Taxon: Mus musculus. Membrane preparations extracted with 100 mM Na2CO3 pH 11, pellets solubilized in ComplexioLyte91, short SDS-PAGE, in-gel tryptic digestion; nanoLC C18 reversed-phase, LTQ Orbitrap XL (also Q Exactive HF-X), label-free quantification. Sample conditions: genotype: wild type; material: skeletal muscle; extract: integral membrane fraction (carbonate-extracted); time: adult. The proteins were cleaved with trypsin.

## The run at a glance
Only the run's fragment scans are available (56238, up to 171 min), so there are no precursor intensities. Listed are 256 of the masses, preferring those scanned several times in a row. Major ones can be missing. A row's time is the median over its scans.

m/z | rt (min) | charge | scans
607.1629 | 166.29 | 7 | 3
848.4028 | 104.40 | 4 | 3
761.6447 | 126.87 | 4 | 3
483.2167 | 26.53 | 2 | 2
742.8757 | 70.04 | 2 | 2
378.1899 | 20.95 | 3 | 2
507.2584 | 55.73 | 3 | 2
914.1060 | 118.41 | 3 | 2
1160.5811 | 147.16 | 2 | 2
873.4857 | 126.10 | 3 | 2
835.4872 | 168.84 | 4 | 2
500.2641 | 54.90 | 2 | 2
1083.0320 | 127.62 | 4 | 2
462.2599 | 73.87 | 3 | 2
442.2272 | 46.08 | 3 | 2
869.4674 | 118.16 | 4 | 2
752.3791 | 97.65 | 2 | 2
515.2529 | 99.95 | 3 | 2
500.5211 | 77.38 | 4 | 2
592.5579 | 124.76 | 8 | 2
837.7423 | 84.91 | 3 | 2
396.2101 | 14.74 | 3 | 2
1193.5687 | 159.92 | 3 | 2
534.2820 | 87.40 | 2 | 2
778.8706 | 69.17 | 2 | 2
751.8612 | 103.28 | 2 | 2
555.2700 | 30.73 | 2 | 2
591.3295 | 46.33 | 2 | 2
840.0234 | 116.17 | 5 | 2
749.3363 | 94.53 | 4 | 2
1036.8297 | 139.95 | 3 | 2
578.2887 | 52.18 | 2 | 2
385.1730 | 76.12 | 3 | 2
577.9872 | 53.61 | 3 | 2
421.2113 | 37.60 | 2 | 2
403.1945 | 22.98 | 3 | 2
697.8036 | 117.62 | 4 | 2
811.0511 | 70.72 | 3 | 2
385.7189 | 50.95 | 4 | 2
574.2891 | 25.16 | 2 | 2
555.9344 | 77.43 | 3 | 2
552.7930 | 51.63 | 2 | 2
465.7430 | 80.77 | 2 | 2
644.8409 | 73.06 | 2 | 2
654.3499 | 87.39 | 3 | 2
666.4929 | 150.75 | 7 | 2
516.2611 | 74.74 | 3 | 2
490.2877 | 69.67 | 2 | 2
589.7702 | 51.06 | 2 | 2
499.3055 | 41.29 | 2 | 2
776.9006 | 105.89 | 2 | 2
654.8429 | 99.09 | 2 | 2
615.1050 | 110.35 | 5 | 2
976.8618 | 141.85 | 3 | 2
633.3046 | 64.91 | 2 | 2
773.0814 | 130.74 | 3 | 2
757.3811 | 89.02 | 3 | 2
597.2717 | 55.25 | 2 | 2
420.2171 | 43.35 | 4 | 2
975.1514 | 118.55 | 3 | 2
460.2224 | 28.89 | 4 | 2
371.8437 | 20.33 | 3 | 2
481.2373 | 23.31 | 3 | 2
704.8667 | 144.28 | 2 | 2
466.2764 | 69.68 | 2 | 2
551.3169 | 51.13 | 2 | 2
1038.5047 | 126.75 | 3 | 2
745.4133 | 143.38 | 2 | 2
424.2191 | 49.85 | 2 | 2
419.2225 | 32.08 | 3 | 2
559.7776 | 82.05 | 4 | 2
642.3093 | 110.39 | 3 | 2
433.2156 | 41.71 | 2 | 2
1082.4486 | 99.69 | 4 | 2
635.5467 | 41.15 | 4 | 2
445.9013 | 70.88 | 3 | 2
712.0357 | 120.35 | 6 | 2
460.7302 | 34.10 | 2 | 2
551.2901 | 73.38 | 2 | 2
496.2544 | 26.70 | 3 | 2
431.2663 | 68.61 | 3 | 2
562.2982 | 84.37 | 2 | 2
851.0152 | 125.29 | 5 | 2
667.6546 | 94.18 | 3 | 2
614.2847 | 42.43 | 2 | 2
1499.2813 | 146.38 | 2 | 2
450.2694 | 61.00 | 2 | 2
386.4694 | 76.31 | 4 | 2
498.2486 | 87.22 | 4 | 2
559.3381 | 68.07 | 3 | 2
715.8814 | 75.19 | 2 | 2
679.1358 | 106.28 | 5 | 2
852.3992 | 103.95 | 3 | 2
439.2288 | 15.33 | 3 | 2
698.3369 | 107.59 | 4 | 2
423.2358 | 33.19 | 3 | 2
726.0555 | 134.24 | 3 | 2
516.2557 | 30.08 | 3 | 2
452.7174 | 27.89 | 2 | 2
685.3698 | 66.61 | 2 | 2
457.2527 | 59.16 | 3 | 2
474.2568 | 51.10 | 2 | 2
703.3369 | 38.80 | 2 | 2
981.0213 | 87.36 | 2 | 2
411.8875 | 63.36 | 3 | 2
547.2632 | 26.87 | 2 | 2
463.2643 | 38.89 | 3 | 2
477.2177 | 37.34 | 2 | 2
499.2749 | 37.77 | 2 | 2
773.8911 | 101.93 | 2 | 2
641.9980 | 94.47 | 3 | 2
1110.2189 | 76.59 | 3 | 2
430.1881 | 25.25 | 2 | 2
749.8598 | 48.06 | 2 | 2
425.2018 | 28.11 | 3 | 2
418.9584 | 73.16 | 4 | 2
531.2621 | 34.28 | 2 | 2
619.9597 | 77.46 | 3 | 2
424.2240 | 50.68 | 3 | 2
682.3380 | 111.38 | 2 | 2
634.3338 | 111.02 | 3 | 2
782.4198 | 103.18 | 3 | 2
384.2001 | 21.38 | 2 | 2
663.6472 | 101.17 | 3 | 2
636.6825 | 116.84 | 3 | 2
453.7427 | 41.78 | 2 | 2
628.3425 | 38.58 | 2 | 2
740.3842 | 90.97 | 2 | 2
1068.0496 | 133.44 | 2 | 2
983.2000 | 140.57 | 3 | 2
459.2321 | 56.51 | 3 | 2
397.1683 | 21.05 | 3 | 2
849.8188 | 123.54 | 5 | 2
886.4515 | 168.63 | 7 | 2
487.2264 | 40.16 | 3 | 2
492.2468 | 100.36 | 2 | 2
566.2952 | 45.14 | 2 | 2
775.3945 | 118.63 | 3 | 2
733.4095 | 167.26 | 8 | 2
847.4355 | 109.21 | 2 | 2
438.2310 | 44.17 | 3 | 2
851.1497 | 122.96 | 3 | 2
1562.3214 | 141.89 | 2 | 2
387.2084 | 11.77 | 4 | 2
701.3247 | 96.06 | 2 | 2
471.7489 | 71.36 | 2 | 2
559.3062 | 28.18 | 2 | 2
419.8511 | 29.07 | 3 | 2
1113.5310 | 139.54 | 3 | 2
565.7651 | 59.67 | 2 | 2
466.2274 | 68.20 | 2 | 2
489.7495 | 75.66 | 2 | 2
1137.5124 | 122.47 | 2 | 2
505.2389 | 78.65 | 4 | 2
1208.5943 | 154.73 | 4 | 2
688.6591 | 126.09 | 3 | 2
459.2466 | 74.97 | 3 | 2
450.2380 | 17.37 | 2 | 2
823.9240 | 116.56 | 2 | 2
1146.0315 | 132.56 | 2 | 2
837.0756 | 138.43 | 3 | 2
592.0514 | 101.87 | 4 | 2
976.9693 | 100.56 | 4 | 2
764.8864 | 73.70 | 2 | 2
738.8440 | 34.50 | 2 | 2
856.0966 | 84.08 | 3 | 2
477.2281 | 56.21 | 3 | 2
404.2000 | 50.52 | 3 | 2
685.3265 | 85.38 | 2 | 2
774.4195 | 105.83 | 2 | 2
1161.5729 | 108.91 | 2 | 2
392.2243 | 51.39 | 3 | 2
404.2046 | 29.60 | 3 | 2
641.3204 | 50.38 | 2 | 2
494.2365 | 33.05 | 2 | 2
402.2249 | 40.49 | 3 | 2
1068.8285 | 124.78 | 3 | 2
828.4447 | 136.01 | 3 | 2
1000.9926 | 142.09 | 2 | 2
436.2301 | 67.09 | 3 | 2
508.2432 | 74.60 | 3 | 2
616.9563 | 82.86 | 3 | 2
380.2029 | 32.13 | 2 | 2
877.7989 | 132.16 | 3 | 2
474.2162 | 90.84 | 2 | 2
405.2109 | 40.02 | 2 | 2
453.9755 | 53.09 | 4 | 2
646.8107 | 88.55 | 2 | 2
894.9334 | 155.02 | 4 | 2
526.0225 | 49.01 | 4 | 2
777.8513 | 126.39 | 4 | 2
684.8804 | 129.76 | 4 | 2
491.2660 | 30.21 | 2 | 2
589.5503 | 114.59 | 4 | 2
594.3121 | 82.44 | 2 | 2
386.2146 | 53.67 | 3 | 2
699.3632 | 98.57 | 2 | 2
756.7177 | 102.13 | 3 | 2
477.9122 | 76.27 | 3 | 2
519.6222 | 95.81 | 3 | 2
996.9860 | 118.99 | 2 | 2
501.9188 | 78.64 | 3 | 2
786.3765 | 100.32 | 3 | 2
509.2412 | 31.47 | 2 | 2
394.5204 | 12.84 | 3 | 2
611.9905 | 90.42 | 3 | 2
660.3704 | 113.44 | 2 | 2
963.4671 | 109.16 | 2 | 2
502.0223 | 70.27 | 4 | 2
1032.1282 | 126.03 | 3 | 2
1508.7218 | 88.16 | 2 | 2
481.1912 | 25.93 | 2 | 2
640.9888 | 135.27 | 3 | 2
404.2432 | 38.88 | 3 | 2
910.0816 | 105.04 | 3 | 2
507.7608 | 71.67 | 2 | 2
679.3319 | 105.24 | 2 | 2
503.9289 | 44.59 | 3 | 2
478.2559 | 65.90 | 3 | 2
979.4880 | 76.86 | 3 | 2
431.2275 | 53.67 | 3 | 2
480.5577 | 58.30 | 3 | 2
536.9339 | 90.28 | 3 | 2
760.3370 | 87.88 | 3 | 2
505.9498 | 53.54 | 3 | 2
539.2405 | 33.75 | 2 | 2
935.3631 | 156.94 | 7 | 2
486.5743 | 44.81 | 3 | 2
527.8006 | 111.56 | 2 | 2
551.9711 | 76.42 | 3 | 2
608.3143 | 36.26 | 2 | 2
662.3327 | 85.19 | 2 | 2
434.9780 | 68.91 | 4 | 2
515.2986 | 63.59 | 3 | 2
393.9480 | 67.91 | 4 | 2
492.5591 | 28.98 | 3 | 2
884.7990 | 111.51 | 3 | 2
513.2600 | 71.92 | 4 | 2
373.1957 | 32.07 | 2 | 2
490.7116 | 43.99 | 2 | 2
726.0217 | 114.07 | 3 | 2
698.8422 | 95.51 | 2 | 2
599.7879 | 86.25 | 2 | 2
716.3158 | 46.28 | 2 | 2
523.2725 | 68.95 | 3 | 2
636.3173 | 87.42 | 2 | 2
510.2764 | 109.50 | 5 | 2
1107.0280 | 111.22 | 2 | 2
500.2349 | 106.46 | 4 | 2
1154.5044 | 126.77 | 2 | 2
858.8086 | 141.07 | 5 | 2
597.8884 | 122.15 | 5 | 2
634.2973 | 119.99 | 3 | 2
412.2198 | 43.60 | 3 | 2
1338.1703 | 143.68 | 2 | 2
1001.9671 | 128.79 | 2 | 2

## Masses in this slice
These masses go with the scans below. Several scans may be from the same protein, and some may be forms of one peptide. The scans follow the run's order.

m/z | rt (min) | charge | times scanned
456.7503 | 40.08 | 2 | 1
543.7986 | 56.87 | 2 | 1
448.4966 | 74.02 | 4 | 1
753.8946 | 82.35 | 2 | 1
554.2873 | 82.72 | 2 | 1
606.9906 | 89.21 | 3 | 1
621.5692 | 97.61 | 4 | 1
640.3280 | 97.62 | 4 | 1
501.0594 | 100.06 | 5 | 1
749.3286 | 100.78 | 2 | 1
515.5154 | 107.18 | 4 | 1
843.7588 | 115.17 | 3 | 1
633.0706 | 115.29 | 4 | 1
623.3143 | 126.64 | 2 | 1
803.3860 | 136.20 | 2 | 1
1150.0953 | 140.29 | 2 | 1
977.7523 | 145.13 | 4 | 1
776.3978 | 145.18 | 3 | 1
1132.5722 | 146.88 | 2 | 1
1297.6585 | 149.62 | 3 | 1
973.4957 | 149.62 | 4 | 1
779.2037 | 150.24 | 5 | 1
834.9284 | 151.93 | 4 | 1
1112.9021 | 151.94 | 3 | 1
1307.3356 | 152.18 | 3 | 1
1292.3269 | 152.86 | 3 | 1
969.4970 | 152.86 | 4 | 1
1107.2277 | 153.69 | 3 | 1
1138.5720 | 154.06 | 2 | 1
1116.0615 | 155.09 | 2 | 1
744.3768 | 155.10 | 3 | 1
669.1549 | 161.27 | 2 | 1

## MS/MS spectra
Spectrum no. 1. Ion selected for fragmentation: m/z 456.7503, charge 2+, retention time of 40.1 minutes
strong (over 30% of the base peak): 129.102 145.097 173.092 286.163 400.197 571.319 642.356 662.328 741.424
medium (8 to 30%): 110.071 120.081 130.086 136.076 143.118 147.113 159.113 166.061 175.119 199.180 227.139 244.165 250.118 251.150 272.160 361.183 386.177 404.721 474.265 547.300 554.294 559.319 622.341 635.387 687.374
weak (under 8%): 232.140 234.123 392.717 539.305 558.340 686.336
First choice: NYKNVFK
Certainty: 90%
Protein: Calsequestrin-1 (Casq1, O09165)
Peaks accounted for: immonium F = 120.081, y1-H2O = 129.102, y1-NH3 = 130.086, immonium Y = 136.076, y1 = 147.113, a2 = 250.118, y5 = 635.387

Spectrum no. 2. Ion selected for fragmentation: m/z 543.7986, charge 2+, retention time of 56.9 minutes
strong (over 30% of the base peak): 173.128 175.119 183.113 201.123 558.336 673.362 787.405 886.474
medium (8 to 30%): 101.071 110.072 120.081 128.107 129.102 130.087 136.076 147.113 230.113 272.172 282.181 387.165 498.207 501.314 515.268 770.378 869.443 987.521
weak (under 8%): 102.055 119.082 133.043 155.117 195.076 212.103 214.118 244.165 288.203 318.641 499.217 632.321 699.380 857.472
First choice: VTVNDGGGVLR
Certainty: 99%
Protein: UDP-GalNAc:beta-1,3-N-acetylgalactosaminyltransferase 2 (B3galnt2, Q8BG28)
Peaks accounted for: a2 = 173.128, y1 = 175.119, b2-H2O = 183.113, b2 = 201.123, int(VN) = 214.118, b3-H2O = 282.181, y2 = 288.203, y5 = 501.314, y6 = 558.336, y7 = 673.362, y8-NH3 = 770.378, y8 = 787.405, y9-NH3 = 869.443, y9 = 886.474, y10 = 987.521

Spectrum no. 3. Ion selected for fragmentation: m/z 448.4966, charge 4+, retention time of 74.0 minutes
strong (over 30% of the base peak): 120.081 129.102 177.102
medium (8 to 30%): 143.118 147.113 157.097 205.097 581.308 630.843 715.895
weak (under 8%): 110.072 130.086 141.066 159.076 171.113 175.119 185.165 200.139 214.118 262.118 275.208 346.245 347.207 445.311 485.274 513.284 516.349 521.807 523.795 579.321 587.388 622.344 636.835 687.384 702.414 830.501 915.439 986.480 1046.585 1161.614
First choice: GVGFGLVDSEKDAAVAKK
Certainty: 99%
Protein: Calsequestrin-1 (Casq1, O09165)
Peaks accounted for: immonium F = 120.081, a2 = 129.102, y1-NH3 = 130.086, int(GL-CO) = 143.118, y1 = 147.113, b2 = 157.097, int(GL) = 171.113, int(GF-CO) = 177.102, int(AK) = 200.139, int(GF) = 205.097, b3 = 214.118, int(GFG) = 262.118, y2 = 275.208, y3 = 346.245, y4 = 445.311, b6-H2O = 513.284, y5 = 516.349, y10(2+) = 523.795, y11(2+) = 581.308, y6 = 587.388, y12(2+) = 630.843, y13(2+) = 687.384, y7 = 702.414, y14(2+) = 715.895, y8 = 830.501, y10 = 1046.585, y11 = 1161.614

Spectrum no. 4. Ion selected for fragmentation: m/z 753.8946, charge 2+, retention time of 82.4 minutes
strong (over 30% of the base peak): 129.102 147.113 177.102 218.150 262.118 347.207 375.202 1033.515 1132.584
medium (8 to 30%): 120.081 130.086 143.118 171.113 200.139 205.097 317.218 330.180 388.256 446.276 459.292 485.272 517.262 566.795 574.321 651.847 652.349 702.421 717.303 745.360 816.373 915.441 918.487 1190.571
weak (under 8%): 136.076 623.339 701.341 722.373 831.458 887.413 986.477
First choice: GFGLVDSEKDAAVAK
Certainty: 99%
Protein: Calsequestrin-1 (Casq1, O09165)
Peaks accounted for: immonium F = 120.081, y1-H2O = 129.102, y1-NH3 = 130.086, int(GL-CO) = 143.118, y1 = 147.113, int(GL) = 171.113, a2 = 177.102, y2-H2O = 200.139, b2 = 205.097, y2 = 218.150, b3 = 262.118, y3 = 317.218, a4 = 347.207, b4 = 375.202, y4 = 388.256, y5 = 459.292, y10(2+) = 517.262, y11(2+) = 566.795, y6 = 574.321, y12(2+) = 623.339, y13(2+) = 651.847, y13(2+) M+1 = 652.349, y7 = 702.421, y8 = 831.458, y9 = 918.487, y10 = 1033.515, y11 = 1132.584, b12 = 1190.571

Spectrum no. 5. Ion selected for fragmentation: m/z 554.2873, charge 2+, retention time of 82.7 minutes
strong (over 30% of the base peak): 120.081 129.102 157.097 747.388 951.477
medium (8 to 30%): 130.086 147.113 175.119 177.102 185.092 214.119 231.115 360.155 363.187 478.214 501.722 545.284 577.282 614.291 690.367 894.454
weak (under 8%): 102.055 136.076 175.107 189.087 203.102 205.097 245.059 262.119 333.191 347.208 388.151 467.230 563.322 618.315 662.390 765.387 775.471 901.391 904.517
Relative to scan 3, the neutral mass is about 683.40 Da lighter. The peaks in common include scan 3's b2, b3 and y1. Shifted by that mass: that scan's y10 to 363.187 (y3 here), y11 to 478.214 (y4 here).
First choice: GVGFGLVDSEK
Certainty: 99%
Protein: Calsequestrin-1 (Casq1, O09165)
Peaks accounted for: immonium E = 102.055, immonium F = 120.081, a2 = 129.102, y1-NH3 = 130.086, y1 = 147.113, b2 = 157.097, int(GF-CO) = 177.102, int(GF) = 205.097, b3 = 214.119, int(GFG) = 262.119, y3 = 363.187, y4 = 478.214, prec-H2O(2+) = 545.284, y5 = 577.282, y6 = 690.367, y7 = 747.388, y8 = 894.454, y9 = 951.477
Looks chimeric with: TTELVMATLK (2+, m/z 553.81): b2 = 203.102, y5 = 563.322, y6 = 662.390, y7 = 775.471, y8 = 904.517

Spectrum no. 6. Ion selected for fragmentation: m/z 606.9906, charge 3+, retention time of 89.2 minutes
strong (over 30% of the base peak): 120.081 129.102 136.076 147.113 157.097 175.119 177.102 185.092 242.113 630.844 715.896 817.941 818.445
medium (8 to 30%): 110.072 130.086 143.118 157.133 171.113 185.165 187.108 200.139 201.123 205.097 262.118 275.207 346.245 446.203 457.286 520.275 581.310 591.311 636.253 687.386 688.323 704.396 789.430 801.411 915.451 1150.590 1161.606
Compared with scan 3, this peptide measures about 27.99 Da heavier. Recurring here: scan 3's y1, y2, y3, y11, y11(2+), y12(2+), y13(2+) and y14(2+). Shifted by that mass: that scan's b2 to 185.092, b3 to 242.113.
First choice: [Formyl]-GVGFGLVDSEKDAAVAKK
Certainty: 80%
Not ruled out: something unlisted (20%)
Protein: Calsequestrin-1 (Casq1, O09165), if the peptide is right
Peaks accounted for: immonium F = 120.081, y1-H2O = 129.102, y1-NH3 = 130.086, int(GL-CO) = 143.118, y1 = 147.113, a2 = 157.097, int(GL) = 171.113, int(GF-CO) = 177.102, b2 = 185.092, int(AK) = 200.139, int(GF) = 205.097, b3 = 242.113, int(GFG) = 262.118, y2 = 275.207, y3 = 346.245, b5 = 446.203, y11(2+) = 581.310, y12(2+) = 630.844, y13(2+) = 687.386, y14(2+) = 715.896, y15(2+) = 789.430, y16(2+) = 817.941, y16(2+) M+1 = 818.445, y11 = 1161.606

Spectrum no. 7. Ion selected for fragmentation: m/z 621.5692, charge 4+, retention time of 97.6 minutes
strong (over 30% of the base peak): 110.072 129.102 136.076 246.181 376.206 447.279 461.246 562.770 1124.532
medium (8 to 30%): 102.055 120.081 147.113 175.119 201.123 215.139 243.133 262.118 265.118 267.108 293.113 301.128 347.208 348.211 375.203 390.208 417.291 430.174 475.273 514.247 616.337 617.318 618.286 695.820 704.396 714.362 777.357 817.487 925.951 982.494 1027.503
First choice: KYEVLALLYHEPPEDD[Dehydrated]KASQR
Certainty: 40%
Not ruled out: KYEVLALLYHEPPED[Dehydrated]DKASQR (40%); KYEVLALLYHEPPE[Dehydrated]DDKASQR (10%)
Protein: Calsequestrin-1 (Casq1, O09165)
Peaks accounted for (best match): immonium E = 102.055, immonium H = 110.072, immonium Y = 136.076, y1 = 175.119, int(YE-CO) = 265.118, int(HE) = 267.108, int(YE) = 293.113, int(YH) = 301.128, y3 = 390.208, int(YHE) = 430.174, y4 = 461.246, y9(2+) = 514.247, y10(2+) = 562.770, b5-NH3 = 616.337, prec-NH3(4+) = 617.318, y11-H2O(2+) = 618.286, y12(2+) = 695.820, b6 = 704.396, y13(2+) = 777.357, b7 = 817.487, y16(2+) = 925.951, y17(2+) = 982.494, y10 = 1124.532

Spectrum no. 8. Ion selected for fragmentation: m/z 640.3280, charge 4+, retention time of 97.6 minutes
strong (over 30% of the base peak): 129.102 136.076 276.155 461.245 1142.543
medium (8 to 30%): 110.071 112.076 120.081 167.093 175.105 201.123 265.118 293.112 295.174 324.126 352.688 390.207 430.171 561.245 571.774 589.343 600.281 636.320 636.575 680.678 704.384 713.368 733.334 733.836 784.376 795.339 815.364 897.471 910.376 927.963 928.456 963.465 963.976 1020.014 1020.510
First choice: KYEVLALLYH[Carbamidomethyl]EPPEDDKASQR
Certainty: 55%
Not ruled out: KYEVLALLYHE[Carbamidomethyl]PPEDDKASQR (15%); something unlisted (30%)
Protein: Calsequestrin-1 (Casq1, O09165), if the peptide is right
Peaks accounted for (best match): immonium H = 110.071, immonium Y = 136.076, y5(2+) = 295.174, y6(2+) = 352.688, y3 = 390.207, y4 = 461.245, y10(2+) = 571.774, y5 = 589.343, y18(3+) = 713.368, y12(2+) = 733.334, y12(2+) M+1 = 733.836, b15(2+) = 927.963, y16(2+) = 963.465, y17(2+) = 1020.014, y17(2+) M+1 = 1020.510, y10 = 1142.543

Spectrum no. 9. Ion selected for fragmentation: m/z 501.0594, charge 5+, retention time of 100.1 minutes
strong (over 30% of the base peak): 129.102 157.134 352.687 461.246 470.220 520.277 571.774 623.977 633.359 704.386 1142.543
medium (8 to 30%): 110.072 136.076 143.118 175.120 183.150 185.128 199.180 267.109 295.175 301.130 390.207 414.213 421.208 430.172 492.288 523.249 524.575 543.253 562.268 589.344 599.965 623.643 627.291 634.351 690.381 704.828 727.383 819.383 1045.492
First choice: KYEVLALLYHEPPEDDKASQR
Certainty: 99%
Protein: Calsequestrin-1 (Casq1, O09165)
Peaks accounted for: immonium H = 110.072, immonium Y = 136.076, int(LA-CO) = 157.134, y1 = 175.120, int(LA) = 185.128, int(HE) = 267.109, y5(2+) = 295.175, int(YH) = 301.130, y6(2+) = 352.687, y3 = 390.207, int(LYH) = 414.213, b3 = 421.208, int(YHE) = 430.172, y4 = 461.246, y12(3+) = 470.220, b4 = 520.277, y9(2+) = 523.249, y13(3+) = 524.575, int(LYHE) = 543.253, y14(3+) = 562.268, y10(2+) = 571.774, y5 = 589.344, y16(3+) = 623.643, y16(3+) M+1 = 623.977, y11-H2O(2+) = 627.291, b5 = 633.359, y12(2+) = 704.828, y9 = 1045.492, y10 = 1142.543

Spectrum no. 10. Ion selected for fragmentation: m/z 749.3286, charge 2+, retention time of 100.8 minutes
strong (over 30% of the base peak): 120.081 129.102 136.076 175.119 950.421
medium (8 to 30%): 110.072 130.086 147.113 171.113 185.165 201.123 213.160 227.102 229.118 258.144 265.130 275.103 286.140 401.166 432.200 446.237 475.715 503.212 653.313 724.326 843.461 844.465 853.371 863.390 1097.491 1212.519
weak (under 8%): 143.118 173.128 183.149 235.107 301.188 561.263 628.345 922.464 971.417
First choice: DGLDFPEYDGVDR
Certainty: 99%
Protein: Calsequestrin-1 (Casq1, O09165)
Peaks accounted for: immonium F = 120.081, immonium Y = 136.076, int(GL-CO) = 143.118, int(GL) = 171.113, y1 = 175.119, int(LD-CO) = 201.123, int(PE) = 227.102, int(LD) = 229.118, a3 = 258.144, b3 = 286.140, b4 = 401.166, y4 = 446.237, y8(2+) = 475.715, y5 = 561.263, y6 = 724.326, y7 = 853.371, y8 = 950.421, y9 = 1097.491, y10 = 1212.519

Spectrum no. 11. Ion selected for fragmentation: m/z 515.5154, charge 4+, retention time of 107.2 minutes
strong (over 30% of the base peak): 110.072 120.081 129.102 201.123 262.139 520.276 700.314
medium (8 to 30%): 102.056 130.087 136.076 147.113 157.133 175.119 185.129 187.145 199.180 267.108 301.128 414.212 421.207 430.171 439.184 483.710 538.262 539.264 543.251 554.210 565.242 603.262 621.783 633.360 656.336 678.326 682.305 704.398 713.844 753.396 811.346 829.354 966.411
Compared with scan 9, the neutral mass is about 442.23 Da lighter. Recurring here: that scan's b3, b4 and b5. Moved by the same mass, divided by the ion's charge: that scan's y5 to 147.113 (y1 here), y9 to 603.262 (y5 here), y10 to 700.314 (y6 here), y12(2+) to 483.710 (y8(2+) here).
First choice: KYEVLALLYHEPPEDDK
Certainty: 99%
Protein: Calsequestrin-1 (Casq1, O09165)
Peaks accounted for: immonium E = 102.056, immonium H = 110.072, y1-H2O = 129.102, y1-NH3 = 130.087, immonium Y = 136.076, y1 = 147.113, int(LA-CO) = 157.133, int(LA) = 185.129, y2 = 262.139, int(HE) = 267.108, int(YH) = 301.128, int(LYH) = 414.212, b3 = 421.207, int(YHE) = 430.171, int(PPED) = 439.184, y8(2+) = 483.710, b4 = 520.276, int(PPEDD) = 554.210, y9(2+) = 565.242, y5 = 603.262, y10(2+) = 621.783, b5 = 633.360, y11(2+) = 678.326, y6-H2O = 682.305, y6 = 700.314, b6 = 704.398, y12(2+) = 713.844, y7-H2O = 811.346, y7 = 829.354, y8 = 966.411

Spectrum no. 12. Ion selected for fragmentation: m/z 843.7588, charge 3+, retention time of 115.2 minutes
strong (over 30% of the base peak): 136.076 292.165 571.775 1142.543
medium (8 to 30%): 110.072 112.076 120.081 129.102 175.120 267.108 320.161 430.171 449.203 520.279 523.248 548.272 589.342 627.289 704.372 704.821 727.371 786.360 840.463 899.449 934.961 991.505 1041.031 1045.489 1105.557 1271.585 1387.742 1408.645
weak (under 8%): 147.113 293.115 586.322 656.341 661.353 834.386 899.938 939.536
Relative to scan 9, the neutral mass is about 27.99 Da heavier. Shared peaks include scan 9's y1, y5, y9, y9(2+), y10, y10(2+) and y12(2+). Moved by the same mass: scan 9's b3 to 449.203, b4 to 548.272, b5 to 661.353.
First choice: K[Formyl]YEVLALLYHEPPEDDKASQR
Certainty: 70%
Not ruled out: [Formyl]-KYEVLALLYHEPPEDDKASQR (15%); something unlisted (15%)
Protein: Calsequestrin-1 (Casq1, O09165)
Peaks accounted for (best match): immonium H = 110.072, a1 = 129.102, immonium Y = 136.076, y1 = 175.120, int(HE) = 267.108, a2 = 292.165, int(YE) = 293.115, b2 = 320.161, int(YHE) = 430.171, b3 = 449.203, a4 = 520.279, y9(2+) = 523.248, b4 = 548.272, y10(2+) = 571.775, y5 = 589.342, y11-H2O(2+) = 627.289, b5 = 661.353, y6 = 704.372, y12(2+) = 704.821, y13(2+) = 786.360, y14-NH3(2+) = 834.386, y15(2+) = 899.449, y16(2+) = 934.961, y17(2+) = 991.505, y18(2+) = 1041.031, y9 = 1045.489, y19(2+) = 1105.557, y10 = 1142.543, y11 = 1271.585, y12 = 1408.645

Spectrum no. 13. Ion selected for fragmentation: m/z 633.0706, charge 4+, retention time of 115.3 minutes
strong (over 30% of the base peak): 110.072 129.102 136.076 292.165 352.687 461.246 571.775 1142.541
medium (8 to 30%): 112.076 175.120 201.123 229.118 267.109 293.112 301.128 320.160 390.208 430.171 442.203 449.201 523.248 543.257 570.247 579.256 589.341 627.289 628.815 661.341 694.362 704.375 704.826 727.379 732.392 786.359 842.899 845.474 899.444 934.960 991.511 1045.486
First choice: [Formyl]-KYEVLALLYHEPPEDDKASQR
Certainty: 25%
Not ruled out: K[Formyl]YEVLALLYHEPPEDDKASQR (5%); something unlisted (70%)
Protein: Calsequestrin-1 (Casq1, O09165), if the peptide is right
Peaks accounted for (best match): immonium H = 110.072, a1 = 129.102, immonium Y = 136.076, y1 = 175.120, int(EV-CO) = 201.123, int(EV) = 229.118, int(HE) = 267.109, a2 = 292.165, int(YE) = 293.112, int(YH) = 301.128, b2 = 320.160, y6(2+) = 352.687, y3 = 390.208, int(YHE) = 430.171, b3 = 449.201, y4 = 461.246, y9(2+) = 523.248, int(LYHE) = 543.257, y10(2+) = 571.775, y5 = 589.341, y11-H2O(2+) = 627.289, prec-NH3(4+) = 628.815, y17(3+) = 661.341, b11(2+) = 694.362, y6 = 704.375, y12(2+) = 704.826, b6 = 732.392, y13(2+) = 786.359, y14(2+) = 842.899, b7 = 845.474, y15(2+) = 899.444, y16(2+) = 934.960, y17(2+) = 991.511, y9 = 1045.486, y10 = 1142.541

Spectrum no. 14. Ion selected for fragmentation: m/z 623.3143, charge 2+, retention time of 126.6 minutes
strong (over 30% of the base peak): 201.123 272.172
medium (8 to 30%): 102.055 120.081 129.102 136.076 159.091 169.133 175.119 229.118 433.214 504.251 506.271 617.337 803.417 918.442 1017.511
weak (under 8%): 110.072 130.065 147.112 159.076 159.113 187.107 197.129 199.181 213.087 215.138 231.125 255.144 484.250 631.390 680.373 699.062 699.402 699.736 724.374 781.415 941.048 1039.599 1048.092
First choice: DIVDWLAGNSR
Certainty: 99%
Protein: UDP-GalNAc:beta-1,3-N-acetylgalactosaminyltransferase 2 (B3galnt2, Q8BG28)
Peaks accounted for: immonium W = 159.091, y1 = 175.119, a2 = 201.123, b2 = 229.118, y4 = 433.214, y5 = 504.251, y6 = 617.337, y7 = 803.417, y8 = 918.442, y9 = 1017.511

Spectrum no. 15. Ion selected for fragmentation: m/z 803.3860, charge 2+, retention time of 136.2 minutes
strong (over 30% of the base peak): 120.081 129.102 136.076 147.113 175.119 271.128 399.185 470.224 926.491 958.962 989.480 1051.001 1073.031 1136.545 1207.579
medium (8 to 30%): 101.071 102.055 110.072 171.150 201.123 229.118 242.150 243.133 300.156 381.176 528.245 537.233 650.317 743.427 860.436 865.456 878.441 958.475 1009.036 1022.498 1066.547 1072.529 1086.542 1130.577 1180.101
First choice: [Formyl]-ELQAFENIEDEIK
Certainty: 90%
Protein: Calsequestrin-1 (Casq1, O09165)
Peaks accounted for: immonium Q = 101.071, immonium E = 102.055, immonium F = 120.081, y1-H2O = 129.102, y1 = 147.113, a2 = 243.133, b2 = 271.128, b3-H2O = 381.176, b3 = 399.185, b4 = 470.224, y7 = 860.436, y8 = 989.480, y9 = 1136.545, y10 = 1207.579

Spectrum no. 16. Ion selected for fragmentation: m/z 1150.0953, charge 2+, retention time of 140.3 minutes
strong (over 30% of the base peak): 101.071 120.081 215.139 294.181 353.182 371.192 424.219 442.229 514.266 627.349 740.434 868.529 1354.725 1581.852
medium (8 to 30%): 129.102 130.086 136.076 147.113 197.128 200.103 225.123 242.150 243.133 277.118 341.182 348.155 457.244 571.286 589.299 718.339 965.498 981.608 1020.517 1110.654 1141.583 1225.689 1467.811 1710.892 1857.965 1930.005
First choice: ELQAFENIEDEIKLIGYFK
Certainty: 99%
Protein: Calsequestrin-1 (Casq1, O09165)
Peaks accounted for: immonium Q = 101.071, immonium F = 120.081, y1-H2O = 129.102, y1-NH3 = 130.086, immonium Y = 136.076, y1 = 147.113, int(QA) = 200.103, a2 = 215.139, b2-H2O = 225.123, int(LQ) = 242.150, b2 = 243.133, int(FE) = 277.118, y2 = 294.181, int(AFE) = 348.155, b3-H2O = 353.182, b3 = 371.192, b4-H2O = 424.219, b4 = 442.229, y3 = 457.244, y4 = 514.266, b5-H2O = 571.286, b5 = 589.299, y5 = 627.349, b6 = 718.339, y6 = 740.434, y7 = 868.529, y8 = 981.608, y17-NH3(2+) = 1020.517, y9 = 1110.654, prec-NH3(2+) = 1141.583, y10 = 1225.689, y11 = 1354.725, y12 = 1467.811, y13 = 1581.852, y14 = 1710.892, y15 = 1857.965

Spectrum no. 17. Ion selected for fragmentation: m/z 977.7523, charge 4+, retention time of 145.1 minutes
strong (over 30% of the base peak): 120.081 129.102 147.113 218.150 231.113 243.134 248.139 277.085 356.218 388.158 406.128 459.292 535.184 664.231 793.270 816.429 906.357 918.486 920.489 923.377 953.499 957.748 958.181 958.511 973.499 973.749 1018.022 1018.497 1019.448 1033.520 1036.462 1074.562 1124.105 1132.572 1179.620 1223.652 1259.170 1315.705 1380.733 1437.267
Relative to scan 4, this peptide measures about 2401.21 Da heavier. Recurring here: that scan's y1, y2, y5, y9, y10 and y11.
First choice: QFEM[Oxidation]EELILELAAQVLEDKGVGFGLVDSEKDAAVAK
Certainty: 90%
Protein: Calsequestrin-1 (Casq1, O09165)
Peaks accounted for: immonium F = 120.081, y1-H2O = 129.102, y1 = 147.113, y2 = 218.150, int(EL) = 243.134, a2 = 248.139, int(EM[Oxidation]) = 277.085, int(ELI) = 356.218, int(EM[Oxidation]E) = 406.128, y5 = 459.292, b4-NH3 = 535.184, b5-NH3 = 664.231, b6-NH3 = 793.270, b7-NH3 = 906.357, y9 = 918.486, y27(3+) = 920.489, b7 = 923.377, y19(2+) = 953.499, y28(3+) = 958.181, y28(3+) M+1 = 958.511, prec-NH3(4+) = 973.499, prec-NH3(4+) M+1 = 973.749, y20(2+) = 1018.022, b8-NH3 = 1019.448, y10 = 1033.520, b8 = 1036.462, y21(2+) = 1074.562, y22(2+) = 1124.105, y11 = 1132.572, y23-NH3(2+) = 1179.620, y24(2+) = 1223.652, y25(2+) = 1259.170, y26(2+) = 1315.705

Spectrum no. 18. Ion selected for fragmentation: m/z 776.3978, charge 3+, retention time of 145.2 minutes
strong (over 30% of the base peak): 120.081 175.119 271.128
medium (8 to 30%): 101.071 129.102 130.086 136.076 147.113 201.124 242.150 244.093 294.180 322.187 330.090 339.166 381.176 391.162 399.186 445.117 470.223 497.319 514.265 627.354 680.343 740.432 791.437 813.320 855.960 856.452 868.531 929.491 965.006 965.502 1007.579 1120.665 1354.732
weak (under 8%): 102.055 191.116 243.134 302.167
Compared with scan 16, this peptide measures about 28.00 Da heavier. Recurring here: scan 16's y1, y2, y4, y5, y6, y7 and y11. Shifted by that mass: that scan's b2 to 271.128, b3 to 399.186, b4 to 470.223.
First choice: [Formyl]-ELQAFENIEDEIKLIGYFK
Certainty: 90%
Protein: Calsequestrin-1 (Casq1, O09165)
Peaks accounted for: immonium Q = 101.071, immonium E = 102.055, immonium F = 120.081, y1-H2O = 129.102, y1-NH3 = 130.086, immonium Y = 136.076, y1 = 147.113, int(LQ) = 242.150, a2 = 243.134, int(EN) = 244.093, b2 = 271.128, y2 = 294.180, b3-H2O = 381.176, int(FEN) = 391.162, b3 = 399.186, b4 = 470.223, y4 = 514.265, y5 = 627.354, y6 = 740.432, y13(2+) = 791.437, y14(2+) = 855.960, y7 = 868.531, y15(2+) = 929.491, y16(2+) = 965.006, y16(2+) M+1 = 965.502, y11 = 1354.732

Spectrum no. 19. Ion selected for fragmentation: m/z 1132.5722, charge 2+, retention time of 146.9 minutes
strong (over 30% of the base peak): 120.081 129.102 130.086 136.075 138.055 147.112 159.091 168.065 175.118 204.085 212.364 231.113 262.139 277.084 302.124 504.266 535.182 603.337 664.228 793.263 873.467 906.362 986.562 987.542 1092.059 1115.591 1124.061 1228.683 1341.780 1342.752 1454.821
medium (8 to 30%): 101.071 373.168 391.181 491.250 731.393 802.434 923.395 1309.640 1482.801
First choice: QFEM[Oxidation]EELILELAAQVLEDK
Certainty: 99%
Protein: Calsequestrin-1 (Casq1, O09165)
Peaks accounted for: a1 = 101.071, immonium F = 120.081, y1-H2O = 129.102, y1-NH3 = 130.086, y1 = 147.112, y2 = 262.139, int(EM[Oxidation]) = 277.084, y3-H2O = 373.168, y3 = 391.181, y4 = 504.266, b4-NH3 = 535.182, y5 = 603.337, b5-NH3 = 664.228, y6 = 731.393, b6-NH3 = 793.263, y7 = 802.434, y8 = 873.467, b7-NH3 = 906.362, b7 = 923.395, y9 = 986.562, y10 = 1115.591, prec-NH3(2+) = 1124.061, y11 = 1228.683, y12 = 1341.780, y13 = 1454.821

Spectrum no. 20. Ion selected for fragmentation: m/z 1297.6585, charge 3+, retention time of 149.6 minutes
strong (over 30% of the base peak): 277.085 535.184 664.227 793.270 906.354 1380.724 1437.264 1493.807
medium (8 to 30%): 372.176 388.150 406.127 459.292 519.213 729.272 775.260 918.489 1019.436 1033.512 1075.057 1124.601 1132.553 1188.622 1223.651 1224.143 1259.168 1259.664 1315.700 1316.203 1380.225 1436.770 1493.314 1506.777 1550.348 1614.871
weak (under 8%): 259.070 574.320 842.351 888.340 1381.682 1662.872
Against scan 17, this peptide measures about 17.03 Da lighter. Shared peaks include scan 17's y5, y9, y10, y24(2+), y25(2+) and y26(2+). Moved by the same mass: that scan's b7 to 906.354, b8 to 1019.436.
First choice: [Gln->pyro-Glu]-QFEM[Oxidation]EELILELAAQVLEDKGVGFGLVDSEKDAAVAK
Certainty: 90%
Protein: Calsequestrin-1 (Casq1, O09165)
Peaks accounted for: int(EM[Oxidation]) = 277.085, int(EEL) = 372.176, b3 = 388.150, int(EM[Oxidation]E) = 406.127, y5 = 459.292, int(M[Oxidation]EEL) = 519.213, b4 = 535.184, y6 = 574.320, b5 = 664.227, b6-CH4SO = 729.272, b6-H2O = 775.260, b6 = 793.270, b7-CH4SO = 842.351, b7-H2O = 888.340, b7 = 906.354, y9 = 918.489, b8 = 1019.436, y10 = 1033.512, y24(2+) = 1223.651, y24(2+) M+1 = 1224.143, y25(2+) = 1259.168, y25(2+) M+1 = 1259.664, y26(2+) = 1315.700, y26(2+) M+1 = 1316.203, y27(2+) = 1380.225, y27(2+) M+1 = 1380.724, b12-CH4SO = 1381.682, y28(2+) = 1436.770, y28(2+) M+1 = 1437.264, y29(2+) = 1493.314, y15 = 1506.777, y17 = 1662.872

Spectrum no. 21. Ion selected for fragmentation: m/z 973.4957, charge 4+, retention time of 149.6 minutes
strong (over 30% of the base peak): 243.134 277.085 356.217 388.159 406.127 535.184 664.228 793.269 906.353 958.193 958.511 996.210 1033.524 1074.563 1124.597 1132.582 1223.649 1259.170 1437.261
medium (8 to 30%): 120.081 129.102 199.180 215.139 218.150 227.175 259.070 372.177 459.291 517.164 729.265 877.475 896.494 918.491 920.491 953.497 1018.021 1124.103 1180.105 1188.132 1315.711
Same neutral mass as scan 20, in a different charge state and at about the same time. Shared peaks include scan 20's b6, b7, y5, y9, y10, y24(2+), y25(2+) and y26(2+).
First choice: [Gln->pyro-Glu]-QFEM[Oxidation]EELILELAAQVLEDKGVGFGLVDSEKDAAVAK
Certainty: 99%
Protein: Calsequestrin-1 (Casq1, O09165)
Peaks accounted for: immonium F = 120.081, y1-H2O = 129.102, int(LI-CO) = 199.180, int(EL-CO) = 215.139, y2 = 218.150, int(LI) = 227.175, int(EL) = 243.134, int(EM[Oxidation]) = 277.085, int(ELI) = 356.217, int(EEL) = 372.177, int(EM[Oxidation]E) = 406.127, y5 = 459.291, b4 = 535.184, b5 = 664.228, b6 = 793.269, y26(3+) = 877.475, b7 = 906.353, y9 = 918.491, y27(3+) = 920.491, y19(2+) = 953.497, y28(3+) = 958.193, y20(2+) = 1018.021, y10 = 1033.524, y21(2+) = 1074.563, y22(2+) = 1124.103, y22(2+) M+1 = 1124.597, y11 = 1132.582, y23(2+) = 1188.132, y24(2+) = 1223.649, y25(2+) = 1259.170, y26(2+) = 1315.711

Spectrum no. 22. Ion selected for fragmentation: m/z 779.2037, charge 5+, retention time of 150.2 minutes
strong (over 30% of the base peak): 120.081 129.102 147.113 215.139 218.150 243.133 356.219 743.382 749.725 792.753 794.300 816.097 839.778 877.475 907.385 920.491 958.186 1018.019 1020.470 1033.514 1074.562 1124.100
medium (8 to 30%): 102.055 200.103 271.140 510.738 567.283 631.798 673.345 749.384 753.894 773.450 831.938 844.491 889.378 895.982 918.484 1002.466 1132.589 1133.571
Against scan 17, this peptide measures about 16.00 Da lighter. Shared peaks include that scan's y9, y10, y11, y20(2+), y21(2+), y22(2+), y27(3+) and y28(3+). Moved by the same mass: that scan's b7 to 907.385, b8 to 1020.470.
First choice: QFEMEELILELAAQVLEDKGVGFGLVDSEKDAAVAK
Certainty: 99%
Protein: Calsequestrin-1 (Casq1, O09165)
Peaks accounted for: immonium E = 102.055, immonium F = 120.081, y1-H2O = 129.102, y1 = 147.113, int(AQ) = 200.103, int(EL-CO) = 215.139, y2 = 218.150, int(EL) = 243.133, int(AAQ) = 271.140, int(ELI) = 356.219, y22(3+) = 749.725, y15(2+) = 753.894, b6 = 794.300, y24(3+) = 816.097, y17(2+) = 831.938, y25(3+) = 839.778, y26(3+) = 877.475, b7-H2O = 889.378, y18(2+) = 895.982, b7 = 907.385, y9 = 918.484, y27(3+) = 920.491, y28(3+) = 958.186, b8-H2O = 1002.466, y20(2+) = 1018.019, b8 = 1020.470, y10 = 1033.514, y21(2+) = 1074.562, y22(2+) = 1124.100, y11 = 1132.589

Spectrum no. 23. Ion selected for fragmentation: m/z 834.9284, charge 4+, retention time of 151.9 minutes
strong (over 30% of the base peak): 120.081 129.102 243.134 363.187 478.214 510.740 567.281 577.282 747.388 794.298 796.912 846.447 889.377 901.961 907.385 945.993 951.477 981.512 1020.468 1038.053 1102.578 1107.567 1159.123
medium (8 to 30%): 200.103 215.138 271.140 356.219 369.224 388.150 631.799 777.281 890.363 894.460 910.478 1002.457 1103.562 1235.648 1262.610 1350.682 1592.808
Against scan 22, this peptide measures about 555.30 Da lighter. Recurring here: that scan's b6, b7 and b8. Shifted by that mass, divided by the ion's charge: that scan's y9 to 363.187 (y3 here), y10 to 478.214 (y4 here), y11 to 577.282 (y5 here), y21(2+) to 796.912 (y15(2+) here), y22(2+) to 846.447 (y16(2+) here).
First choice: QFEMEELILELAAQVLEDKGVGFGLVDSEK
Certainty: 99%
Protein: Calsequestrin-1 (Casq1, O09165)
Peaks accounted for: immonium F = 120.081, y1-H2O = 129.102, int(AQ) = 200.103, int(EL-CO) = 215.138, int(EL) = 243.134, int(AAQ) = 271.140, int(ELI) = 356.219, y3 = 363.187, b3-NH3 = 388.150, y4 = 478.214, y5 = 577.282, y7 = 747.388, b6-NH3 = 777.281, b6 = 794.298, y15(2+) = 796.912, y16(2+) = 846.447, b7-H2O = 889.377, b7-NH3 = 890.363, y8 = 894.460, y17-NH3(2+) = 901.961, b7 = 907.385, y17(2+) = 910.478, y18(2+) = 945.993, y9 = 951.477, y19(2+) = 981.512, b8-H2O = 1002.457, b8 = 1020.468, y20(2+) = 1038.053, y21(2+) = 1102.578, y11 = 1107.567, y22(2+) = 1159.123, y12 = 1235.648, b10 = 1262.610, y13 = 1350.682, y15 = 1592.808

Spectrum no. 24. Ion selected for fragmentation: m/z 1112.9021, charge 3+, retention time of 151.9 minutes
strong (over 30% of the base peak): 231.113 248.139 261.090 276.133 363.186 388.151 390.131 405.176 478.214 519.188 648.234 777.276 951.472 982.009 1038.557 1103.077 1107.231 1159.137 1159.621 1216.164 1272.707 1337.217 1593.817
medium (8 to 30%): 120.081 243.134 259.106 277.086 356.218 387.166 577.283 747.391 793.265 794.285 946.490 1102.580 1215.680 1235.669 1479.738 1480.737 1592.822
The same neutral mass as scan 23, in a different charge state and at about the same time. Recurring here: scan 23's y4, y5, y7, y9, y12, y15, y21(2+) and y22(2+).
First choice: QFEMEELILELAAQVLEDKGVGFGLVDSEK
Certainty: 90%
Protein: Calsequestrin-1 (Casq1, O09165)
Peaks accounted for: immonium F = 120.081, int(EL) = 243.134, a2 = 248.139, b2-NH3 = 259.106, int(EM) = 261.090, b2 = 276.133, int(ELI) = 356.218, y3 = 363.186, b3-H2O = 387.166, b3-NH3 = 388.151, int(EME) = 390.131, b3 = 405.176, y4 = 478.214, b4-NH3 = 519.188, y5 = 577.283, b5-NH3 = 648.234, y7 = 747.391, b6-NH3 = 777.276, y9 = 951.472, y21(2+) = 1102.580, y21(2+) M+1 = 1103.077, prec-NH3(3+) = 1107.231, y22(2+) = 1159.137, y23(2+) = 1215.680, y12 = 1235.669, y14 = 1479.738, y14 M+1 = 1480.737, y15 = 1592.822, y15 M+1 = 1593.817

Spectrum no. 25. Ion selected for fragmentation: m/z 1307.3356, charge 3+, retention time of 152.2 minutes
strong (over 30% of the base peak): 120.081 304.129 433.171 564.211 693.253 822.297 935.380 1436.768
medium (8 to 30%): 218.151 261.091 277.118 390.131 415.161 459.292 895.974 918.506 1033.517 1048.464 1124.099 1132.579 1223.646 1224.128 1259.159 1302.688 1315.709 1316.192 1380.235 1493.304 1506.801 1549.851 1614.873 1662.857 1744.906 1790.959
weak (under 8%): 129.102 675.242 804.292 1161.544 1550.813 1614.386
Compared with scan 22, this peptide measures about 28.00 Da heavier. Shared peaks include that scan's y2, y10, y11, y18(2+) and y22(2+). Shifted by that mass: that scan's b6 to 822.297, b7 to 935.380, b8 to 1048.464.
First choice: [Formyl]-QFEMEELILELAAQVLEDKGVGFGLVDSEKDAAVAK
Certainty: 90%
Protein: Calsequestrin-1 (Casq1, O09165)
Peaks accounted for: immonium F = 120.081, y1-H2O = 129.102, y2 = 218.151, int(EM) = 261.091, int(FE) = 277.118, b2 = 304.129, int(EME) = 390.131, b3-H2O = 415.161, b3 = 433.171, y5 = 459.292, b4 = 564.211, b5-H2O = 675.242, b5 = 693.253, b6-H2O = 804.292, b6 = 822.297, y18(2+) = 895.974, b7 = 935.380, y10 = 1033.517, b8 = 1048.464, y22(2+) = 1124.099, y11 = 1132.579, b9 = 1161.544, y24(2+) = 1223.646, y25(2+) = 1259.159, y13 = 1302.688, y26(2+) = 1315.709, y27(2+) = 1380.235, y28(2+) = 1436.768, y29(2+) = 1493.304, y15 = 1506.801, y30(2+) = 1549.851, y31(2+) = 1614.386, y17 = 1662.857, y18 = 1790.959

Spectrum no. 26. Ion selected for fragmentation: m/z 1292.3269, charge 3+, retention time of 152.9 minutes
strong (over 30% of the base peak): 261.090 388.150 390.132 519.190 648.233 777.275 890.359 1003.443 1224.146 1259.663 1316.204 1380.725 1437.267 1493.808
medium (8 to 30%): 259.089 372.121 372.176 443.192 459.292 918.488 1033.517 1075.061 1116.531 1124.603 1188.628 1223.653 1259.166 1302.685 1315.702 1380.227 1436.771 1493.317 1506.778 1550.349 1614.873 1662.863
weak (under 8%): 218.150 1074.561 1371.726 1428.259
Relative to scan 20, the neutral mass is about 15.99 Da lighter. Shared peaks include scan 20's y15, y17, y24(2+), y25(2+), y26(2+), y27(2+), y28(2+) and y29(2+). Shifted by that mass: that scan's b4 to 519.190, b5 to 648.233, b6 to 777.275, b7 to 890.359, b8 to 1003.443.
First choice: [Gln->pyro-Glu]-QFEMEELILELAAQVLEDKGVGFGLVDSEKDAAVAK
Certainty: 99%
Protein: Calsequestrin-1 (Casq1, O09165)
Peaks accounted for: y2 = 218.150, int(EM) = 261.090, int(EME-H2O) = 372.121, int(EEL) = 372.176, b3 = 388.150, int(EME) = 390.132, y5 = 459.292, b4 = 519.190, b5 = 648.233, b6 = 777.275, b7 = 890.359, y9 = 918.488, b8 = 1003.443, y10 = 1033.517, y21(2+) = 1074.561, y21(2+) M+1 = 1075.061, b9 = 1116.531, y24(2+) = 1223.653, y24(2+) M+1 = 1224.146, y25(2+) = 1259.166, y25(2+) M+1 = 1259.663, y13 = 1302.685, y26(2+) = 1315.702, y26(2+) M+1 = 1316.204, y27(2+) = 1380.227, y27(2+) M+1 = 1380.725, y28-NH3(2+) = 1428.259, y28(2+) = 1436.771, y28(2+) M+1 = 1437.267, y29(2+) = 1493.317, y29(2+) M+1 = 1493.808, y15 = 1506.778, y17 = 1662.863

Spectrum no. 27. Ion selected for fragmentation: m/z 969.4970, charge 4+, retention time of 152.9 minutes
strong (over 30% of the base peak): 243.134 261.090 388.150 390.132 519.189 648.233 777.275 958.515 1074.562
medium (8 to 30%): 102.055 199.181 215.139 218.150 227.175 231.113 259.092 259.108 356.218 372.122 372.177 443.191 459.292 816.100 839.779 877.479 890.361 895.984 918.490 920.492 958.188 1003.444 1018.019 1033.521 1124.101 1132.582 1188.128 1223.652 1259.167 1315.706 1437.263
The same neutral mass as scan 26, in a different charge state and at about the same time. The peaks in common include that scan's y2, y5, y9, y10, y21(2+), y24(2+), y25(2+) and y26(2+).
First choice: [Gln->pyro-Glu]-QFEMEELILELAAQVLEDKGVGFGLVDSEKDAAVAK
Certainty: 99%
Protein: Calsequestrin-1 (Casq1, O09165)
Peaks accounted for: immonium E = 102.055, int(LI-CO) = 199.181, int(EL-CO) = 215.139, y2 = 218.150, int(LI) = 227.175, a2 = 231.113, int(EL) = 243.134, int(EE) = 259.092, b2 = 259.108, int(EM) = 261.090, int(ELI) = 356.218, int(EME-H2O) = 372.122, int(EEL) = 372.177, b3 = 388.150, int(EME) = 390.132, y5 = 459.292, b4 = 519.189, b5 = 648.233, b6 = 777.275, y24(3+) = 816.100, y25(3+) = 839.779, y26(3+) = 877.479, b7 = 890.361, y18(2+) = 895.984, y9 = 918.490, y27(3+) = 920.492, y28(3+) = 958.188, y28(3+) M+1 = 958.515, b8 = 1003.444, y20(2+) = 1018.019, y10 = 1033.521, y21(2+) = 1074.562, y22(2+) = 1124.101, y11 = 1132.582, y23(2+) = 1188.128, y24(2+) = 1223.652, y25(2+) = 1259.167, y26(2+) = 1315.706

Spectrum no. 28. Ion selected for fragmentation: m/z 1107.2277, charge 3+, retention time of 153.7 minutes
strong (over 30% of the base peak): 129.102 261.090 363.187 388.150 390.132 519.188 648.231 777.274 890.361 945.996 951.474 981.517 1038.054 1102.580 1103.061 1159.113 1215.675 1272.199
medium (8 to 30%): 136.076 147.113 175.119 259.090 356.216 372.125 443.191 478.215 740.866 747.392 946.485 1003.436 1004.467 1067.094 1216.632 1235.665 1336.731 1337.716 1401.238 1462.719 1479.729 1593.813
Relative to scan 24, this peptide measures about 17.02 Da lighter. Recurring here: that scan's y4, y7, y9, y12, y14, y21(2+), y22(2+) and y23(2+). Moved by the same mass: scan 24's b3 to 388.150.
First choice: [Gln->pyro-Glu]-QFEMEELILELAAQVLEDKGVGFGLVDSEK
Certainty: 99%
Protein: Calsequestrin-1 (Casq1, O09165)
Peaks accounted for: y1-H2O = 129.102, y1 = 147.113, int(EM) = 261.090, int(ELI) = 356.216, y3 = 363.187, int(EME-H2O) = 372.125, b3 = 388.150, int(EME) = 390.132, y4 = 478.215, b4 = 519.188, b5 = 648.231, y7 = 747.392, b6 = 777.274, b7 = 890.361, y18(2+) = 945.996, y9 = 951.474, y19(2+) = 981.517, b8 = 1003.436, y20(2+) = 1038.054, y21(2+) = 1102.580, y22(2+) = 1159.113, y23(2+) = 1215.675, y12 = 1235.665, y24(2+) = 1272.199, y25(2+) = 1336.731, y26(2+) = 1401.238, y14-NH3 = 1462.719, y14 = 1479.729

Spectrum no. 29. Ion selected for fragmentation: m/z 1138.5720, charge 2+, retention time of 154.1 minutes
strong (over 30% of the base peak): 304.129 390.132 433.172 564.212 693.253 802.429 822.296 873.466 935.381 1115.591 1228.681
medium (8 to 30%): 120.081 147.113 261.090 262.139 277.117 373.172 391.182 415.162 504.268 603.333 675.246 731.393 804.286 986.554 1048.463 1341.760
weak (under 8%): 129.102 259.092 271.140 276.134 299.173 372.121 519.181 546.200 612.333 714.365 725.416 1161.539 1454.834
Against scan 25, the neutral mass is about 1643.86 Da lighter. The peaks in common include that scan's b2, b3, b4, b5, b6, b7, b8 and b9.
First choice: [Formyl]-QFEMEELILELAAQVLEDK
Certainty: 90%
Protein: Calsequestrin-1 (Casq1, O09165)
Peaks accounted for: immonium F = 120.081, y1-H2O = 129.102, y1 = 147.113, int(EE) = 259.092, int(EM) = 261.090, y2 = 262.139, int(AAQ) = 271.140, a2 = 276.134, int(FE) = 277.117, int(AQV) = 299.173, b2 = 304.129, int(EME-H2O) = 372.121, y3-H2O = 373.172, int(EME) = 390.132, y3 = 391.182, b3-H2O = 415.162, b3 = 433.172, y4 = 504.268, b4-H2O = 546.200, b4 = 564.212, y5 = 603.333, b5-H2O = 675.246, b5 = 693.253, y6-NH3 = 714.365, y6 = 731.393, y7 = 802.429, b6-H2O = 804.286, b6 = 822.296, y8 = 873.466, b7 = 935.381, y9 = 986.554, b8 = 1048.463, y10 = 1115.591, b9 = 1161.539, y11 = 1228.681, y12 = 1341.760, y13 = 1454.834

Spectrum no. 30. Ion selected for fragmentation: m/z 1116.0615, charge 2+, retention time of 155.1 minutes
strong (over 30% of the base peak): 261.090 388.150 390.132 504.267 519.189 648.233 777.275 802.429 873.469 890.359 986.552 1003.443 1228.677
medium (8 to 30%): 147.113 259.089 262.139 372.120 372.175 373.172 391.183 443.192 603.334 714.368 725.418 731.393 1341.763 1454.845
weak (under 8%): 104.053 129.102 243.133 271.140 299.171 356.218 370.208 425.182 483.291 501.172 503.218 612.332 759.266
Relative to scan 28, the neutral mass is about 1088.55 Da lighter. The peaks in common include scan 28's b3, b4, b5, b6, b7, b8 and y1. Moved by the same mass: scan 28's y14 to 391.183 (y3 here).
First choice: [Gln->pyro-Glu]-QFEMEELILELAAQVLEDK
Certainty: 99%
Protein: Calsequestrin-1 (Casq1, O09165)
Peaks accounted for: immonium M = 104.053, y1-H2O = 129.102, y1 = 147.113, int(EL) = 243.133, int(EM) = 261.090, y2 = 262.139, int(AAQ) = 271.140, int(AQV) = 299.171, int(ELI) = 356.218, int(AAQV) = 370.208, int(EME-H2O) = 372.120, int(EEL) = 372.175, y3-H2O = 373.172, b3 = 388.150, int(EME) = 390.132, y3 = 391.183, int(MEEL) = 503.218, y4 = 504.267, b4 = 519.189, y5 = 603.334, b5 = 648.233, y6-NH3 = 714.368, y6 = 731.393, b6-H2O = 759.266, b6 = 777.275, y7 = 802.429, y8 = 873.469, b7 = 890.359, y9 = 986.552, b8 = 1003.443, y11 = 1228.677, y12 = 1341.763, y13 = 1454.845

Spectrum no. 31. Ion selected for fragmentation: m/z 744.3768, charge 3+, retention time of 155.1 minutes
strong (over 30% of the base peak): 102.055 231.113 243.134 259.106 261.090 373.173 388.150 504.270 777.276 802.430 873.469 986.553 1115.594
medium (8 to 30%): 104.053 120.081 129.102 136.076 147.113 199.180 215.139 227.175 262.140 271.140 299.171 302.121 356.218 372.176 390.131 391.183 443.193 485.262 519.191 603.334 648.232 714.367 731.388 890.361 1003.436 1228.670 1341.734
The same neutral mass as scan 30, at another charge and at about the same time. Recurring here: scan 30's y3, y4, y5, y6, y7, y8, y9 and y11.
First choice: [Gln->pyro-Glu]-QFEMEELILELAAQVLEDK
Certainty: 99%
Protein: Calsequestrin-1 (Casq1, O09165)
Peaks accounted for: immonium E = 102.055, immonium M = 104.053, immonium F = 120.081, y1-H2O = 129.102, y1 = 147.113, int(LI-CO) = 199.180, int(EL-CO) = 215.139, int(LI) = 227.175, a2 = 231.113, int(EL) = 243.134, b2 = 259.106, int(EM) = 261.090, y2 = 262.140, int(AAQ) = 271.140, int(AQV) = 299.171, int(ELI) = 356.218, int(EEL) = 372.176, y3-H2O = 373.173, b3 = 388.150, int(EME) = 390.131, y3 = 391.183, y9-NH3(2+) = 485.262, y4 = 504.270, b4 = 519.191, y5 = 603.334, b5 = 648.232, y6-NH3 = 714.367, y6 = 731.388, b6 = 777.276, y7 = 802.430, y8 = 873.469, b7 = 890.361, y9 = 986.553, b8 = 1003.436, y10 = 1115.594, y11 = 1228.670

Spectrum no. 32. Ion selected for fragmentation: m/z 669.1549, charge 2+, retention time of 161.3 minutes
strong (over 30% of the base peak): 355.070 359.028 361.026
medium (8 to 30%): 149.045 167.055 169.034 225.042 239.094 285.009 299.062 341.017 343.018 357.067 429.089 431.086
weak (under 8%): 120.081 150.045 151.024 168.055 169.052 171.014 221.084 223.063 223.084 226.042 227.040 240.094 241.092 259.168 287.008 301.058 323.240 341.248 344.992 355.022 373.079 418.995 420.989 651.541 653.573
First choice: no peptide assigned

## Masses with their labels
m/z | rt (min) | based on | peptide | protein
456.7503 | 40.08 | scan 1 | NYKNVFK | Casq1
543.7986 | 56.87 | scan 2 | VTVNDGGGVLR | B3galnt2
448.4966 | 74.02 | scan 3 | GVGFGLVDSEKDAAVAKK | Casq1
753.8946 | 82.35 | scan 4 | GFGLVDSEKDAAVAK | Casq1
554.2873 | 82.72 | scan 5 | GVGFGLVDSEK | Casq1
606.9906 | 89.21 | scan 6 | [Formyl]-GVGFGLVDSEKDAAVAKK (uncertain) | Casq1, if the peptide is right
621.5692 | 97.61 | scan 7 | KYEVLALLYHEPPEDD[Dehydrated]KASQR (site uncertain) | Casq1
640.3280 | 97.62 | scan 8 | KYEVLALLYH[Carbamidomethyl]EPPEDDKASQR (uncertain) | Casq1, if the peptide is right
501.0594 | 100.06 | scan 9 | KYEVLALLYHEPPEDDKASQR | Casq1
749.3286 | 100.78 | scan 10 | DGLDFPEYDGVDR | Casq1
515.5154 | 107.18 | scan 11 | KYEVLALLYHEPPEDDK | Casq1
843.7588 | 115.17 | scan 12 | K[Formyl]YEVLALLYHEPPEDDKASQR (site uncertain) | Casq1
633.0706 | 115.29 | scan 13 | [Formyl]-KYEVLALLYHEPPEDDKASQR (only a guess) | Casq1, if the peptide is right
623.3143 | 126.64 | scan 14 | DIVDWLAGNSR | B3galnt2
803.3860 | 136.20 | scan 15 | [Formyl]-ELQAFENIEDEIK | Casq1
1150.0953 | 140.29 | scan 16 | ELQAFENIEDEIKLIGYFK | Casq1
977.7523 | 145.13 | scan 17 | QFEM[Oxidation]EELILELAAQVLEDKGVGFGLVDSEKDAAVAK | Casq1
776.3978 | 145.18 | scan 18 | [Formyl]-ELQAFENIEDEIKLIGYFK | Casq1
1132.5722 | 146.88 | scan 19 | QFEM[Oxidation]EELILELAAQVLEDK | Casq1
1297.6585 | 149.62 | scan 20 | [Gln->pyro-Glu]-QFEM[Oxidation]EELILELAAQVLEDKGVGFGLVDSEKDAAVAK | Casq1
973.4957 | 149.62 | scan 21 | [Gln->pyro-Glu]-QFEM[Oxidation]EELILELAAQVLEDKGVGFGLVDSEKDAAVAK | Casq1
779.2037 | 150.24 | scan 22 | QFEMEELILELAAQVLEDKGVGFGLVDSEKDAAVAK | Casq1
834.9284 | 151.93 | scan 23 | QFEMEELILELAAQVLEDKGVGFGLVDSEK | Casq1
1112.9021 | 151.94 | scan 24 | QFEMEELILELAAQVLEDKGVGFGLVDSEK | Casq1
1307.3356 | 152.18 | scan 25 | [Formyl]-QFEMEELILELAAQVLEDKGVGFGLVDSEKDAAVAK | Casq1
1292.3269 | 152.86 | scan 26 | [Gln->pyro-Glu]-QFEMEELILELAAQVLEDKGVGFGLVDSEKDAAVAK | Casq1
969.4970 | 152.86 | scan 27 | [Gln->pyro-Glu]-QFEMEELILELAAQVLEDKGVGFGLVDSEKDAAVAK | Casq1
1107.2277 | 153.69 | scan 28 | [Gln->pyro-Glu]-QFEMEELILELAAQVLEDKGVGFGLVDSEK | Casq1
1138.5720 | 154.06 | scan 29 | [Formyl]-QFEMEELILELAAQVLEDK | Casq1
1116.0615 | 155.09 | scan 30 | [Gln->pyro-Glu]-QFEMEELILELAAQVLEDK | Casq1
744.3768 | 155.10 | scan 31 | [Gln->pyro-Glu]-QFEMEELILELAAQVLEDK | Casq1
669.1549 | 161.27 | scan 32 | unassigned | -

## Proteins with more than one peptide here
- Scans 1, 3, 4, 5, 7, 9, 10, 11, 12, 15, 16, 17, 18, 19, 20, 21, 22, 23, 24, 25, 26, 27, 28, 29, 30 and 31: 12 peptides of Calsequestrin-1 (Casq1, O09165). These scans cover residues 36-48, 56-120 and 169-187 of its 405 residues. Scans 6, 8 and 13 may belong here too.
- Scans 2 and 14: 2 peptides of UDP-GalNAc:beta-1,3-N-acetylgalactosaminyltransferase 2 (B3galnt2, Q8BG28). These scans cover residues 243-253 and 423-433 of its 504 residues.